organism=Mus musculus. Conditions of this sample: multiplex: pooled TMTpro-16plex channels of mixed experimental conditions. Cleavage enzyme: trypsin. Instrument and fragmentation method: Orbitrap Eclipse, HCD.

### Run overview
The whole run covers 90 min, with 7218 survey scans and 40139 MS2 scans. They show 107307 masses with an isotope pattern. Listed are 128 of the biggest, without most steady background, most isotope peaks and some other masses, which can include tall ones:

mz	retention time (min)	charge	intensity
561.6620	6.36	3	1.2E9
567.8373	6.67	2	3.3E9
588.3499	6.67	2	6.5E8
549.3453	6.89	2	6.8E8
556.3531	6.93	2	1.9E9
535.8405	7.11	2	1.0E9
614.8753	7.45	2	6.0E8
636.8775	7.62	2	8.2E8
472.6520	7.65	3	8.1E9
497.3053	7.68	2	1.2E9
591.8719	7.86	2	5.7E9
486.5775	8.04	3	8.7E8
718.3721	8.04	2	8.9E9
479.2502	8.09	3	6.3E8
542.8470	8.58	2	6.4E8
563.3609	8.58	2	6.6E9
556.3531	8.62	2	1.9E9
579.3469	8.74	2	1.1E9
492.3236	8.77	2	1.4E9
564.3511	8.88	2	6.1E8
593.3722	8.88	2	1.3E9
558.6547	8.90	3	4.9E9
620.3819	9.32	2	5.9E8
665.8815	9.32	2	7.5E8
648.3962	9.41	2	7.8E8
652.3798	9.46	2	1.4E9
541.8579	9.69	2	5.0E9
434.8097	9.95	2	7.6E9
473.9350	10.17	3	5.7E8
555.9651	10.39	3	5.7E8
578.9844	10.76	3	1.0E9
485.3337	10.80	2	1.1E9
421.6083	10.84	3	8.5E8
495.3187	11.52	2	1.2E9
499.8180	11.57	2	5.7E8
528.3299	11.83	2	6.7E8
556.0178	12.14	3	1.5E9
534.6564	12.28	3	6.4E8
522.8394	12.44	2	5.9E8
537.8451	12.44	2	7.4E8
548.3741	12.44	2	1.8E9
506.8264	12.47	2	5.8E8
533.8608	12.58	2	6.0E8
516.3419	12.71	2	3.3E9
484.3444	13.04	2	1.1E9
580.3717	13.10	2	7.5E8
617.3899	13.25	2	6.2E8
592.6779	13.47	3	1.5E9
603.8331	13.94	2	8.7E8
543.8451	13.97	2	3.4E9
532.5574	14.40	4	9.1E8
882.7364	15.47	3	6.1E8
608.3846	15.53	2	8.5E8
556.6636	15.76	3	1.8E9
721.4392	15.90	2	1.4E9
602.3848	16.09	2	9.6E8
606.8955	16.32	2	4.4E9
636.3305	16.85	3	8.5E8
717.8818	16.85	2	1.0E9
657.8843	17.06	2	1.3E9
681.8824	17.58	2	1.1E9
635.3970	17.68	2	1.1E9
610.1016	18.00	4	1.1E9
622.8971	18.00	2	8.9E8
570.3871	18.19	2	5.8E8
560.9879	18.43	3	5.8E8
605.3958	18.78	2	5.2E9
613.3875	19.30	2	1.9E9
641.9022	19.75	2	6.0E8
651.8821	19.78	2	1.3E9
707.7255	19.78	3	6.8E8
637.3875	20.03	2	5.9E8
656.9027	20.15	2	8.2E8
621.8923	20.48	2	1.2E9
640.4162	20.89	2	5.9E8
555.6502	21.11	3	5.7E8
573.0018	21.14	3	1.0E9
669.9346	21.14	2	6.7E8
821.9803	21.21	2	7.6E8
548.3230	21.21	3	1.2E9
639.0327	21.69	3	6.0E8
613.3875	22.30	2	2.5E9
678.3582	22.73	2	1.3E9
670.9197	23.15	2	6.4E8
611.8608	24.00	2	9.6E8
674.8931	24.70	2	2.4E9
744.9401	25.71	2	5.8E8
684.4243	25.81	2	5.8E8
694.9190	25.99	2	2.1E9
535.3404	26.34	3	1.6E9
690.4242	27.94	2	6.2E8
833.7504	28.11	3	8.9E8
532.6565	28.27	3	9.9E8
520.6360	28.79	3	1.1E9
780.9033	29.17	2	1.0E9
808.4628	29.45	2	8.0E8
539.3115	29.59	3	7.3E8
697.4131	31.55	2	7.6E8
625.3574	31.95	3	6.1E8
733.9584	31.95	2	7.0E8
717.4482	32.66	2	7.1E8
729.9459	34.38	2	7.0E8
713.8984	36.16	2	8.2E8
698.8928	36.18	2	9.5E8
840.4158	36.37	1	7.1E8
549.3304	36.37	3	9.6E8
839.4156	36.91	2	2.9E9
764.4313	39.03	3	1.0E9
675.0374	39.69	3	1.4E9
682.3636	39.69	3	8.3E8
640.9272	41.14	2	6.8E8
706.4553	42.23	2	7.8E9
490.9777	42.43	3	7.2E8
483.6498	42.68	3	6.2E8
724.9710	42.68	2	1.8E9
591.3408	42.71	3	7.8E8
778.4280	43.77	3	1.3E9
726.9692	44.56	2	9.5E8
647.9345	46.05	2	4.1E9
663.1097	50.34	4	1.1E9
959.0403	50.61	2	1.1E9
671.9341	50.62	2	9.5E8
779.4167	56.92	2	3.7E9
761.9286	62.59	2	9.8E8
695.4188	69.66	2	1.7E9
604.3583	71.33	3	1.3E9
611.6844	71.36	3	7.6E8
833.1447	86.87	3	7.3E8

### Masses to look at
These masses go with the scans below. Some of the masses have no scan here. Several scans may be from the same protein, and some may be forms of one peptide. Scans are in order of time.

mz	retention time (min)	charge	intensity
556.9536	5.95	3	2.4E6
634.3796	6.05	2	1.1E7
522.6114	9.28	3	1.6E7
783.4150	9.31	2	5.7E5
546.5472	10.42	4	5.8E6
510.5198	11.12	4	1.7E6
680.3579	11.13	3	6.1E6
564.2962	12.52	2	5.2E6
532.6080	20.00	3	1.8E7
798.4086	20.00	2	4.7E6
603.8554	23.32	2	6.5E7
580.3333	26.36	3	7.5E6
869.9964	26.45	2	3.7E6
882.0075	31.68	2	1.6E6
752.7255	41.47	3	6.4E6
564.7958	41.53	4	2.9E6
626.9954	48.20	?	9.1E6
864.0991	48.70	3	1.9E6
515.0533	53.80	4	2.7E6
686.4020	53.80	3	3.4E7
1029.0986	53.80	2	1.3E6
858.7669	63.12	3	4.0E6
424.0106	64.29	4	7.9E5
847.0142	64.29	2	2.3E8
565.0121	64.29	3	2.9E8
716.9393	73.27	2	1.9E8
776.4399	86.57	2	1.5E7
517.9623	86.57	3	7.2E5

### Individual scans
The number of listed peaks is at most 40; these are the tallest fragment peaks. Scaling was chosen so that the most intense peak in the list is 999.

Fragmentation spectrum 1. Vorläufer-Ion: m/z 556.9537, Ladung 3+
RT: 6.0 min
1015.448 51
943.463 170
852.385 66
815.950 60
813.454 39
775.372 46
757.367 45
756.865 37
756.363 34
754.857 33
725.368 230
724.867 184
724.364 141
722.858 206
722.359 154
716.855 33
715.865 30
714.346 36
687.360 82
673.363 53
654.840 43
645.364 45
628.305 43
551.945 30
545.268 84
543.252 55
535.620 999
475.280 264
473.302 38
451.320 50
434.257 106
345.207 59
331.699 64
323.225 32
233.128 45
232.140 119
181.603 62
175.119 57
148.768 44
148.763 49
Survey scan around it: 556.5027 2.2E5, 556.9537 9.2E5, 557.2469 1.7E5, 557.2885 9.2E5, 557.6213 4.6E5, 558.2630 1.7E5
First choice: [+304.2071]-SNRPAFM[+15.9949]PSEGR (fair, 80%) or something else (speculative, 20%)
Source protein: Alpha-actinin-1 (Actn1, Q7TPR4) (or a close relative), if the peptide is right
Identified fragments: y1 175.12, y2 232.14, b3++ 331.70, precursor-CH4SO+++ 535.62, y5 545.27, y6-CH4SO 628.31, b3-NH3 645.36, b9++ 654.84, y7-CH4SO 775.37, b5-NH3 813.45, y9-CH4SO 943.46

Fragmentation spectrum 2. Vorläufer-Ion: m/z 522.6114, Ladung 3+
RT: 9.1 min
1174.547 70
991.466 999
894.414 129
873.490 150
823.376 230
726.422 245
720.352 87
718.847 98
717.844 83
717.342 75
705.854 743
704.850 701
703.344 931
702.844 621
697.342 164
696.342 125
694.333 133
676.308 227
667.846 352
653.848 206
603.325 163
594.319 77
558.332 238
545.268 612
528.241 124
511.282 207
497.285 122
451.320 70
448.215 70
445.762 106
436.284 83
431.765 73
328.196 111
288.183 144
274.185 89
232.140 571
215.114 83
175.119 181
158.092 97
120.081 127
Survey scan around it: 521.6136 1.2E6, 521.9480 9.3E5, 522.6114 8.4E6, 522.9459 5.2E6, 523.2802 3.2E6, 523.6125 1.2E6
First choice: [+304.2071]-NRPAFMPSEGR (firm, 99%)
Source protein: Alpha-actinin-1 (Actn1, Q7TPR4) (or a close relative)
Identified fragments: imm F 120.08, y1-NH3 158.09, y1 175.12, y2-NH3 215.11, y2 232.14, b2++ 288.18, b3-NH3++ 328.20, b5++ 445.76, y4 448.22, b6++ 511.28, y5-NH3 528.24, y5 545.27, b2-NH3 558.33, b8-H2O++ 594.32, b8++ 603.33, b9++ 667.85, y6 676.31, b4-NH3 726.42, y7 823.38, b5-NH3 873.49, y8 894.41, y9 991.47

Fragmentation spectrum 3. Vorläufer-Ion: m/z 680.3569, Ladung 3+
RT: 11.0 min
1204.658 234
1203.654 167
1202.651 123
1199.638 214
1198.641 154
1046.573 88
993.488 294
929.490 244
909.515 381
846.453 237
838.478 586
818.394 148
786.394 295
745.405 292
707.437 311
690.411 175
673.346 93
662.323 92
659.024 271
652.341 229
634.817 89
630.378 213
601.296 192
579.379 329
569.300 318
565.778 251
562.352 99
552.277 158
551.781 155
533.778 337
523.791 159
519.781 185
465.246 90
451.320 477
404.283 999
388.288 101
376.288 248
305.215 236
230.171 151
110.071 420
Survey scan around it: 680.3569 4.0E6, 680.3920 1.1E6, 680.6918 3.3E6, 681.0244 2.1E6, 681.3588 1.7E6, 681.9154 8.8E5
First choice: [+304.2071]-VPEN[+0.9840]TM[+15.9949]HAMQQK[+304.2071] (firm, 99%)
Source protein: Alpha-actinin-1 (Actn1, Q7TPR4)
Identified fragments: imm H 110.07, intact tag 305.22, a1 376.29, b1 404.28, y1 451.32, y6++ 523.79, y2-NH3 562.35, b7++ 565.78, y2 579.38, b8++ 601.30, b3 630.38, precursor-CH4SO+++ 659.02, y3-NH3 690.41, y3 707.44, b4 745.41, y11-CH4SO++ 786.39, y11++ 818.39, y4 838.48, b5 846.45, y5 909.52, b6-CH4SO 929.49, b6 993.49, y6 1046.57

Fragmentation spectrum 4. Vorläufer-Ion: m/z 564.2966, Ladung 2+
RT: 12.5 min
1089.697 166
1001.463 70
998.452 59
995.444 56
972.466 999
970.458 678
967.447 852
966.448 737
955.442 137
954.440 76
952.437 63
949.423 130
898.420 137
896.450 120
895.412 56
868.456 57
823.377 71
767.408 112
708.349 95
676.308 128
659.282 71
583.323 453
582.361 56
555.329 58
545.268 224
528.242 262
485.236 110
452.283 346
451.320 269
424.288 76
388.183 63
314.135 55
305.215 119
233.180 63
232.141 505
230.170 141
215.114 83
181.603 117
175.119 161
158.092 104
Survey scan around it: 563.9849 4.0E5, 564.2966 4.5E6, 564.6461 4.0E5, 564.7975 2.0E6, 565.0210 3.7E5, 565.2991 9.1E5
Compared with scan 2, this peptide measures about 438.23 Da lighter. Shared peaks include that scan's y1, y2, y5 and y6.
First choice: [+304.2071]-FMPSEGR (firm, 99%)
Source protein: Alpha-actinin-1 (Actn1, Q7TPR4) (or a close relative)
Identified fragments: y1-NH3 158.09, y1 175.12, y2-NH3 215.11, y2 232.14, intact tag 305.22, internal PSE 314.14, a1 424.29, b1 452.28, y5-NH3 528.24, y5 545.27, a2 555.33, b2 583.32, y6-NH3 659.28, y6 676.31, b4 767.41, a5 868.46, b5 896.45

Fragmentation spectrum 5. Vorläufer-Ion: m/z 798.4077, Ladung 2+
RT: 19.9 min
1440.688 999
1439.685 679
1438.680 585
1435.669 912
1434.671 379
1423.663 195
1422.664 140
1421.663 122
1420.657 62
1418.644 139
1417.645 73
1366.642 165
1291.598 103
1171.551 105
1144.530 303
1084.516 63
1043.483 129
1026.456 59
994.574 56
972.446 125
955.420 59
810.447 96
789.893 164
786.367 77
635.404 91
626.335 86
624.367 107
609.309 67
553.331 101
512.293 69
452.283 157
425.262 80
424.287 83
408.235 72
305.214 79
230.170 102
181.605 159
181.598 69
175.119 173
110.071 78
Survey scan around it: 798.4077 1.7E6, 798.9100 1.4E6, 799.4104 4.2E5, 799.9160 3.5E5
First choice: [+304.2071]-FTAWC[+57.0215]NSHLR (firm, 99%)
Source protein: Alpha-actinin-1 (Actn1, Q7TPR4) (or a close relative)
Identified fragments: imm H 110.07, y1 175.12, intact tag 305.21, y3-NH3 408.24, a1 424.29, y3 425.26, b1 452.28, y4 512.29, b2 553.33, y5-NH3 609.31, b3 624.37, y5 626.34, y6 786.37, precursor-NH3++ 789.89, b4 810.45, y7-NH3 955.42, y7 972.45, y8-NH3 1026.46, y8 1043.48, b6 1084.52, y9 1144.53, b7 1171.55

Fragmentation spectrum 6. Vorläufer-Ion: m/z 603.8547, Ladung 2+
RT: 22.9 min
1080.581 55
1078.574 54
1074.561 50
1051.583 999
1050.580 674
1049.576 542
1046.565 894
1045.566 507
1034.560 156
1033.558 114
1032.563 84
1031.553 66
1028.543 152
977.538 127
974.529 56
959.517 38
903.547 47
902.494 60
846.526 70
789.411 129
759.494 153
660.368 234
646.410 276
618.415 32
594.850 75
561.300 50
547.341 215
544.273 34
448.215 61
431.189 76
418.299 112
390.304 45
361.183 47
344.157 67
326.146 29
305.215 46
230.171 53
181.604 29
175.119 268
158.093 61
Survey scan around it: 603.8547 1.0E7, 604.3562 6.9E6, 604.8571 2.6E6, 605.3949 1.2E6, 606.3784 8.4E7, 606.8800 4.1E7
First choice: [+304.2071]-LEVLSGER (tentative, 50%) or [+304.2071]-LEVISGER (tentative, 50%)
The I/L forms fit the peaks equally well.
Source protein: Alpha-actinin-1 (Actn1, Q7TPR4) (or a close relative)
Identified fragments (first sequence): y1-NH3 158.09, y1 175.12, intact tag 305.22, y3-NH3 344.16, y3 361.18, a1 390.30, b1 418.30, y4-NH3 431.19, y4 448.22, y5-NH3 544.27, b2 547.34, y5 561.30, precursor-H2O++ 594.85, a3 618.42, b3 646.41, y6 660.37, b4 759.49, y7 789.41, b5 846.53, b6 903.55

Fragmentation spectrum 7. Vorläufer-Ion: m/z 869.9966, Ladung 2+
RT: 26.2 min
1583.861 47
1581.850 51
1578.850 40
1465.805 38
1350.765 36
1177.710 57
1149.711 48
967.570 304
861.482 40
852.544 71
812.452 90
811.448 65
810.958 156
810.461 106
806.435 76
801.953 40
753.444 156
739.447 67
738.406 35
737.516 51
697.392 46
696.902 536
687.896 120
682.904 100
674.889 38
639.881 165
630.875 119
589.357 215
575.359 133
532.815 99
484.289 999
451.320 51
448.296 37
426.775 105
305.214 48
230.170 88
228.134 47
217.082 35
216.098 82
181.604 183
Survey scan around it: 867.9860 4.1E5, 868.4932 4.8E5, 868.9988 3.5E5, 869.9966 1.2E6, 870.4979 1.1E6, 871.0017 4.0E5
First choice: [+304.2071]-K[+304.2071]DDPLTNLNT (firm, 99%)
Source protein: Alpha-actinin-1 (Actn1, Q7TPR4)
Identified fragments: y2-H2O 216.10, y2-NH3 217.08, internal NL 228.13, intact tag 305.21, b5++ 589.36, b6-H2O++ 630.88, b6++ 639.88, b7-H2O++ 687.90, b7++ 696.90, b1 737.52, b8++ 753.44, b9-NH3++ 801.95, b9++ 810.46, b9++ M+1 810.96, b2 852.54, precursor-NH3++ 861.48, b3 967.57, a5 1149.71, b5 1177.71

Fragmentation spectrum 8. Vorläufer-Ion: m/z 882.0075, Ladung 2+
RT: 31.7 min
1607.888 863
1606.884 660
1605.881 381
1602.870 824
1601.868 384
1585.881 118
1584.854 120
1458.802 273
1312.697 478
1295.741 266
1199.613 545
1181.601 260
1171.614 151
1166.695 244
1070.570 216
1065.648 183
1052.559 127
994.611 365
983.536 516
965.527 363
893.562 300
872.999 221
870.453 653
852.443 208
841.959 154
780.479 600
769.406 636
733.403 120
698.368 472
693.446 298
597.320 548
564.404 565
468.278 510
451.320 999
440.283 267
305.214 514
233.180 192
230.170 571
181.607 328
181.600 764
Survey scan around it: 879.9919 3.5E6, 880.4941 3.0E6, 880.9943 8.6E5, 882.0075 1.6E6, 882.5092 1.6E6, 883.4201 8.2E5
First choice: [+304.2071]-YETATLSEIK[+304.2071] (firm, 99%)
Source protein: Alpha-actinin-1 (Actn1, Q7TPR4)
Identified fragments: intact tag 305.21, a1 440.28, y1 451.32, b1 468.28, y2 564.40, b2 597.32, y3 693.45, b3 698.37, b4 769.41, y4 780.48, b5-H2O 852.44, b5 870.45, precursor-H2O++ 873.00, y5 893.56, b6-H2O 965.53, b6 983.54, y6 994.61, b7-H2O 1052.56, y7 1065.65, b7 1070.57, y8 1166.70, a8 1171.61, b8-H2O 1181.60, b8 1199.61, y9 1295.74, b9 1312.70

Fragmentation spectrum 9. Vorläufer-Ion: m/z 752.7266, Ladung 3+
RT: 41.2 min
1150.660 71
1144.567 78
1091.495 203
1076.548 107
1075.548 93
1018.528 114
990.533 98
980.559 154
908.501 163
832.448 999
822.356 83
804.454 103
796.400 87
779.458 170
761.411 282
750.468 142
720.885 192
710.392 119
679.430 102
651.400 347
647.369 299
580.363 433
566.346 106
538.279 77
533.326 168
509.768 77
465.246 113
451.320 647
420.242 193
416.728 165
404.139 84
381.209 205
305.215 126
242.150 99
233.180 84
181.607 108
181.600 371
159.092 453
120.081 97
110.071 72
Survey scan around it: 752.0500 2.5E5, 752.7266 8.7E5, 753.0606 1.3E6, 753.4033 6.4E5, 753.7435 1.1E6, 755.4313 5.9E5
First choice: [+304.2071]-DINNAWGC[+57.0215]LEQAEK[+304.2071] (firm, 99%)
Source protein: Alpha-actinin-1 (Actn1, Q7TPR4)
Identified fragments: imm W 159.09, intact tag 305.22, internal WGC[+57.0215] 404.14, b1 420.24, y1 451.32, b2 533.33, y2 580.36, b3 647.37, y3 651.40, b4 761.41, y4 779.46, y11-H2O++ 796.40, a5 804.45, b5 832.45, y5 908.50, a6 990.53, b6 1018.53, b7 1075.55, b7 M+1 1076.55

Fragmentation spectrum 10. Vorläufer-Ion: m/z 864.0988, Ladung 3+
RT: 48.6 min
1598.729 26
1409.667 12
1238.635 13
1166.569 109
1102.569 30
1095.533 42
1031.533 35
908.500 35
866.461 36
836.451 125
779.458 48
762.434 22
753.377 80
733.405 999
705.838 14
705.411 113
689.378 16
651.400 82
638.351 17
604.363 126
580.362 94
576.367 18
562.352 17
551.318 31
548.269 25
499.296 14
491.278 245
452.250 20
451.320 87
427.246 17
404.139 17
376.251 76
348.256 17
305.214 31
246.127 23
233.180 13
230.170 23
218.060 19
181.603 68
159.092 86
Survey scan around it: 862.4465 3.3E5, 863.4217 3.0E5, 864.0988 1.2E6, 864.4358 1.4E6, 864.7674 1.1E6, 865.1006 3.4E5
Compared with scan 9, this peptide measures about 334.12 Da heavier. Recurring here: that scan's y1, y2, y3, y4 and y5. Moved by the same mass: scan 9's b4 to 1095.53 (b7 here), b5 to 1166.57 (b8 here), b7 to 1409.67 (b10 here).
First choice: [+304.2071]-M[+15.9949]VSDINN[+0.9840]AWGC[+57.0215]LEQAEK[+304.2071] (fair, 70%) or [+304.2071]-M[+15.9949]VSDIN[+0.9840]NAWGC[+57.0215]LEQAEK[+304.2071] (speculative, 30%)
Positional isomers that this scan does not fully resolve.
Source protein: Alpha-actinin-1 (Actn1, Q7TPR4)
Identified fragments (first sequence): imm W 159.09, intact tag 305.21, internal WGC[+57.0215] 404.14, y1 451.32, b1 452.25, b2 551.32, y2-H2O 562.35, y2 580.36, b3 638.35, y3 651.40, b4-CH4SO 689.38, b4 753.38, y4-NH3 762.43, y4 779.46, b5 866.46, y5 908.50, b7-CH4SO 1031.53, b7 1095.53, b8-CH4SO 1102.57, b8 1166.57, y8 1238.64, b10 1409.67

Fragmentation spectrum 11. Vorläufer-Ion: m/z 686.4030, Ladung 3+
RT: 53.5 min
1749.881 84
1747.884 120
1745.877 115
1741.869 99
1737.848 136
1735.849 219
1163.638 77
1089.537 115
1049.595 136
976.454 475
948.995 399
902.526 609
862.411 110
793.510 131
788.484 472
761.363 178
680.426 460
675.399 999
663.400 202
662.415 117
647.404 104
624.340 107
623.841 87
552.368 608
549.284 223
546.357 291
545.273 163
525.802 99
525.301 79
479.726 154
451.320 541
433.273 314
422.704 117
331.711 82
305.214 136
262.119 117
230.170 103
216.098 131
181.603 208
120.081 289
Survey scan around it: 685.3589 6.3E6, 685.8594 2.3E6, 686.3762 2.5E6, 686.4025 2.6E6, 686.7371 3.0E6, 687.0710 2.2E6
First choice: [+304.2071]-QLEINFNTLQTK[+304.2071] (firm, 99%)
Source protein: Alpha-actinin-1 (Actn1, Q7TPR4) (or a close relative)
Identified fragments: imm F 120.08, internal NT 216.10, internal NF 262.12, intact tag 305.21, y3-H2O++ 331.71, b1 433.27, y1 451.32, b2 546.36, y2 552.37, a3 647.40, y3-H2O 662.42, y3-NH3 663.40, b3 675.40, y3 680.43, b4 788.48, y4 793.51, b5 902.53, b6 1049.60, b7 1163.64

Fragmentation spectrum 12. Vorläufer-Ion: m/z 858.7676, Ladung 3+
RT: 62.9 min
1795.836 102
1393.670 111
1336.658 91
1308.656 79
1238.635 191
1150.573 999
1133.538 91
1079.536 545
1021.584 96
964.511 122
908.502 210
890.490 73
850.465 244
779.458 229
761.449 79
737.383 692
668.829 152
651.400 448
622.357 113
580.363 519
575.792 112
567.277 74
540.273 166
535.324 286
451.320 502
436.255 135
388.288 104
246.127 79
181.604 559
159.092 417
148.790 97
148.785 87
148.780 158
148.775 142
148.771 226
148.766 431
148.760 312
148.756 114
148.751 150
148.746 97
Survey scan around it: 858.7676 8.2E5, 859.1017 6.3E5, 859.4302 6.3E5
Relative to scan 9, the neutral mass is about 318.12 Da heavier. The peaks in common include scan 9's y1, y2, y3, y4 and y5. Shifted by that mass: scan 9's b4 to 1079.54 (b7 here), b5 to 1150.57 (b8 here), b6 to 1336.66 (b9 here), b7 to 1393.67 (b10 here).
First choice: [+304.2071]-MVSDINN[+0.9840]AWGC[+57.0215]LEQAEK[+304.2071] (firm, 98%)
Source protein: Alpha-actinin-1 (Actn1, Q7TPR4)
Identified fragments: imm W 159.09, b1 436.26, y1 451.32, b2 535.32, y2 580.36, b3 622.36, y3 651.40, b4 737.38, y4-H2O 761.45, y4 779.46, b5 850.47, y5-H2O 890.49, y5 908.50, b6 964.51, y6 1021.58, b7 1079.54, b8-NH3 1133.54, b8 1150.57, y8 1238.64, a9 1308.66, b9 1336.66, b10 1393.67, b13 1795.84

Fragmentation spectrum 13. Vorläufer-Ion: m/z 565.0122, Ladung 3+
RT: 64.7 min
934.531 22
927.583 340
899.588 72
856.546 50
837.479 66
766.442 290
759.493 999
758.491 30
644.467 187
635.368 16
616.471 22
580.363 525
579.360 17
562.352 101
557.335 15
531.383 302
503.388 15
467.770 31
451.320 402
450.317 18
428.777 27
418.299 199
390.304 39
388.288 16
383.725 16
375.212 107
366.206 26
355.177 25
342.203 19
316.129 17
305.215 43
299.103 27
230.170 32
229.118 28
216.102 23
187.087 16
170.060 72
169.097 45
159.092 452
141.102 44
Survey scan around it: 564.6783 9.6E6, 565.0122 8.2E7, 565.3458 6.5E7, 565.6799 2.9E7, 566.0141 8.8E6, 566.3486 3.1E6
First choice: [+304.2071]-LLLDPAWEK[+304.2071] (firm, 99%)
Source protein: Alpha-actinin-1 (Actn1, Q7TPR4) (or a close relative)
Identified fragments: internal PA-CO 141.10, imm W 159.09, internal PA 169.10, internal LD 229.12, intact tag 305.22, internal WE 316.13, internal LLD 342.20, internal PAW 355.18, y3-NH3++ 375.21, y3++ 383.73, a1 390.30, b1 418.30, y1 451.32, y5++ 467.77, a2 503.39, b2 531.38, y2-H2O 562.35, y2 580.36, a3 616.47, b3 644.47, b4 759.49, y3 766.44, y4 837.48, b5 856.55, a6 899.59, b6 927.58, y5 934.53

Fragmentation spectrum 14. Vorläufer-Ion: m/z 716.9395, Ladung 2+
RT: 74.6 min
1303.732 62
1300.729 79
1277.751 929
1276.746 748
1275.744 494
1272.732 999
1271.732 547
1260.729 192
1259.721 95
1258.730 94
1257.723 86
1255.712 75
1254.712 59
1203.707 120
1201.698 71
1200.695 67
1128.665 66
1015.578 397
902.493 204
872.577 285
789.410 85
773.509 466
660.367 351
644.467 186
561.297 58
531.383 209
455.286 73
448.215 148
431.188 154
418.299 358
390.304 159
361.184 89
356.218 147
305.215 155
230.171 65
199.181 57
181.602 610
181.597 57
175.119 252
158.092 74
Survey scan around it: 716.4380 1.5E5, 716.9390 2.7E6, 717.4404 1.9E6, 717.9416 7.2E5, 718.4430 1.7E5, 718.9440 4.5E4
First choice: [+304.2071]-LLLEVISGER (firm, 99%)
Source protein: Alpha-actinin-1 (Actn1, Q7TPR4) (or a close relative)
Identified fragments: y1-NH3 158.09, y1 175.12, intact tag 305.22, internal LLE 356.22, y3 361.18, a1 390.30, b1 418.30, y4-NH3 431.19, y4 448.22, internal LLEV 455.29, b2 531.38, y5 561.30, b3 644.47, y6 660.37, b4 773.51, y7 789.41, b5 872.58, y8 902.49, y9 1015.58

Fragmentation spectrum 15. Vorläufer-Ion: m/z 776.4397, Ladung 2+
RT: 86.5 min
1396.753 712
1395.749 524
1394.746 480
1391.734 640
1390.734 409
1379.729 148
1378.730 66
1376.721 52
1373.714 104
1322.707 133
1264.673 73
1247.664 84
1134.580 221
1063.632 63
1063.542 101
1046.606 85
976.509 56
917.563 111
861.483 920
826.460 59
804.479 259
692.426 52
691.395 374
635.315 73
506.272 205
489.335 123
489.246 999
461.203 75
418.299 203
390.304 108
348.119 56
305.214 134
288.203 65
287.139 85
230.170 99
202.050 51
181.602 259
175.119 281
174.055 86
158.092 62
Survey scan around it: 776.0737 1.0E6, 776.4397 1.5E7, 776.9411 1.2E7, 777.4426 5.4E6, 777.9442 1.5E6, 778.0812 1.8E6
First choice: [+304.2071]-LASDLLEW[+31.9898]IR (good, 90%)
Source protein: Alpha-actinin-1 (Actn1, Q7TPR4) (or a close relative)
Identified fragments: y1-NH3 158.09, y1 175.12, y2 288.20, intact tag 305.21, internal EW[+31.9898] 348.12, a1 390.30, b1 418.30, internal LEW[+31.9898] 461.20, y3-NH3 489.25, b2 489.34, y3 506.27, y4 635.32, b4 691.40, b5 804.48, y6 861.48, b6 917.56, y7 976.51, b7 1046.61, y8 1063.54, y9 1134.58, b8 1264.67

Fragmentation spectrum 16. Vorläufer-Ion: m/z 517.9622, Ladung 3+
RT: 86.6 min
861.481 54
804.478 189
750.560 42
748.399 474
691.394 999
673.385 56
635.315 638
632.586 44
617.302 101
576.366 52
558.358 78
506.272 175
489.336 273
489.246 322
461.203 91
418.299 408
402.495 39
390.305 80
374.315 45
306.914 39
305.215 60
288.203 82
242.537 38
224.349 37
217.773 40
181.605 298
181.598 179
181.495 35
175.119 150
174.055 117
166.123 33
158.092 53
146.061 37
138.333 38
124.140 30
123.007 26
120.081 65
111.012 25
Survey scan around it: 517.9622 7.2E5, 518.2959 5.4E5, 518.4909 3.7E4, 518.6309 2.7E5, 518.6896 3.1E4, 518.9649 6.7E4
The same neutral mass as scan 15, at another charge and at about the same time. Recurring here: that scan's b2, b4, b5, y1, y2, y3, y4 and y6.
First choice: [+304.2071]-LASDLLEW[+31.9898]IR (good, 90%)
Source protein: Alpha-actinin-1 (Actn1, Q7TPR4) (or a close relative)
Identified fragments: y1-NH3 158.09, y1 175.12, y2 288.20, intact tag 305.22, a1 390.31, b1 418.30, internal LEW[+31.9898] 461.20, y3-NH3 489.25, b2 489.34, y3 506.27, b3-H2O 558.36, b3 576.37, y4-H2O 617.30, y4 635.32, b4-H2O 673.39, b4 691.39, y5 748.40, b5 804.48, y6 861.48

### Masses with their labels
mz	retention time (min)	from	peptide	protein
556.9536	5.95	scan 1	[+304.2071]-SNRPAFM[+15.9949]PSEGR (uncertain)	Actn1 (or a close relative), if the peptide is right
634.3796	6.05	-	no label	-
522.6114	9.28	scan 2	[+304.2071]-NRPAFMPSEGR	Actn1 (or a close relative)
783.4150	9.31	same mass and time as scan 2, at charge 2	[+304.2071]-NRPAFMPSEGR	Actn1 (or a close relative)
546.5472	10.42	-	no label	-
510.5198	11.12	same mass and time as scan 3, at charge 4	[+304.2071]-VPEN[+0.9840]TM[+15.9949]HAMQQK[+304.2071]	Actn1
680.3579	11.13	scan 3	[+304.2071]-VPEN[+0.9840]TM[+15.9949]HAMQQK[+304.2071]	Actn1
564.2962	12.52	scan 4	[+304.2071]-FMPSEGR	Actn1 (or a close relative)
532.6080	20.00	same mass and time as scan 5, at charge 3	[+304.2071]-FTAWC[+57.0215]NSHLR	Actn1 (or a close relative)
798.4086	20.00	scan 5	[+304.2071]-FTAWC[+57.0215]NSHLR	Actn1 (or a close relative)
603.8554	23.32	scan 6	[+304.2071]-LEVLSGER (I or L uncertain)	Actn1 (or a close relative)
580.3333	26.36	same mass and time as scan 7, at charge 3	[+304.2071]-K[+304.2071]DDPLTNLNT	Actn1
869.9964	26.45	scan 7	[+304.2071]-K[+304.2071]DDPLTNLNT	Actn1
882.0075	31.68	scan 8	[+304.2071]-YETATLSEIK[+304.2071]	Actn1
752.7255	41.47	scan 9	[+304.2071]-DINNAWGC[+57.0215]LEQAEK[+304.2071]	Actn1
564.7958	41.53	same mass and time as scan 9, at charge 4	[+304.2071]-DINNAWGC[+57.0215]LEQAEK[+304.2071]	Actn1
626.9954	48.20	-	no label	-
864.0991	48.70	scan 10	[+304.2071]-M[+15.9949]VSDINN[+0.9840]AWGC[+57.0215]LEQAEK[+304.2071] (site uncertain)	Actn1
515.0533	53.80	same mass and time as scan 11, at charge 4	[+304.2071]-QLEINFNTLQTK[+304.2071]	Actn1 (or a close relative)
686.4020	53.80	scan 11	[+304.2071]-QLEINFNTLQTK[+304.2071]	Actn1 (or a close relative)
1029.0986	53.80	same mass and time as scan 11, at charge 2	[+304.2071]-QLEINFNTLQTK[+304.2071]	Actn1 (or a close relative)
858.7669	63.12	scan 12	[+304.2071]-MVSDINN[+0.9840]AWGC[+57.0215]LEQAEK[+304.2071]	Actn1
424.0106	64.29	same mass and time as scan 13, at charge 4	[+304.2071]-LLLDPAWEK[+304.2071]	Actn1 (or a close relative)
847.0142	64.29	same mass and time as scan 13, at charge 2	[+304.2071]-LLLDPAWEK[+304.2071]	Actn1 (or a close relative)
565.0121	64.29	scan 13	[+304.2071]-LLLDPAWEK[+304.2071]	Actn1 (or a close relative)
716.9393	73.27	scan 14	[+304.2071]-LLLEVISGER	Actn1 (or a close relative)
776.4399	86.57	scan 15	[+304.2071]-LASDLLEW[+31.9898]IR	Actn1 (or a close relative)
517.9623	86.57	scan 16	[+304.2071]-LASDLLEW[+31.9898]IR	Actn1 (or a close relative)

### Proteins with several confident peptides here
- Scans 2, 3, 4, 5, 6, 7, 8, 9, 10, 11, 12, 13, 14, 15 and 16: 13 peptides of Alpha-actinin-1 (Actn1, Q7TPR4). These scans cover residues 23-31, 37-46, 67-76, 198-207, 282-291, 301-312, 333-344, 349-376 and 422-431 of its 892 residues. 8 of the peptides could also come from a close relative. Scan 1 may belong here too.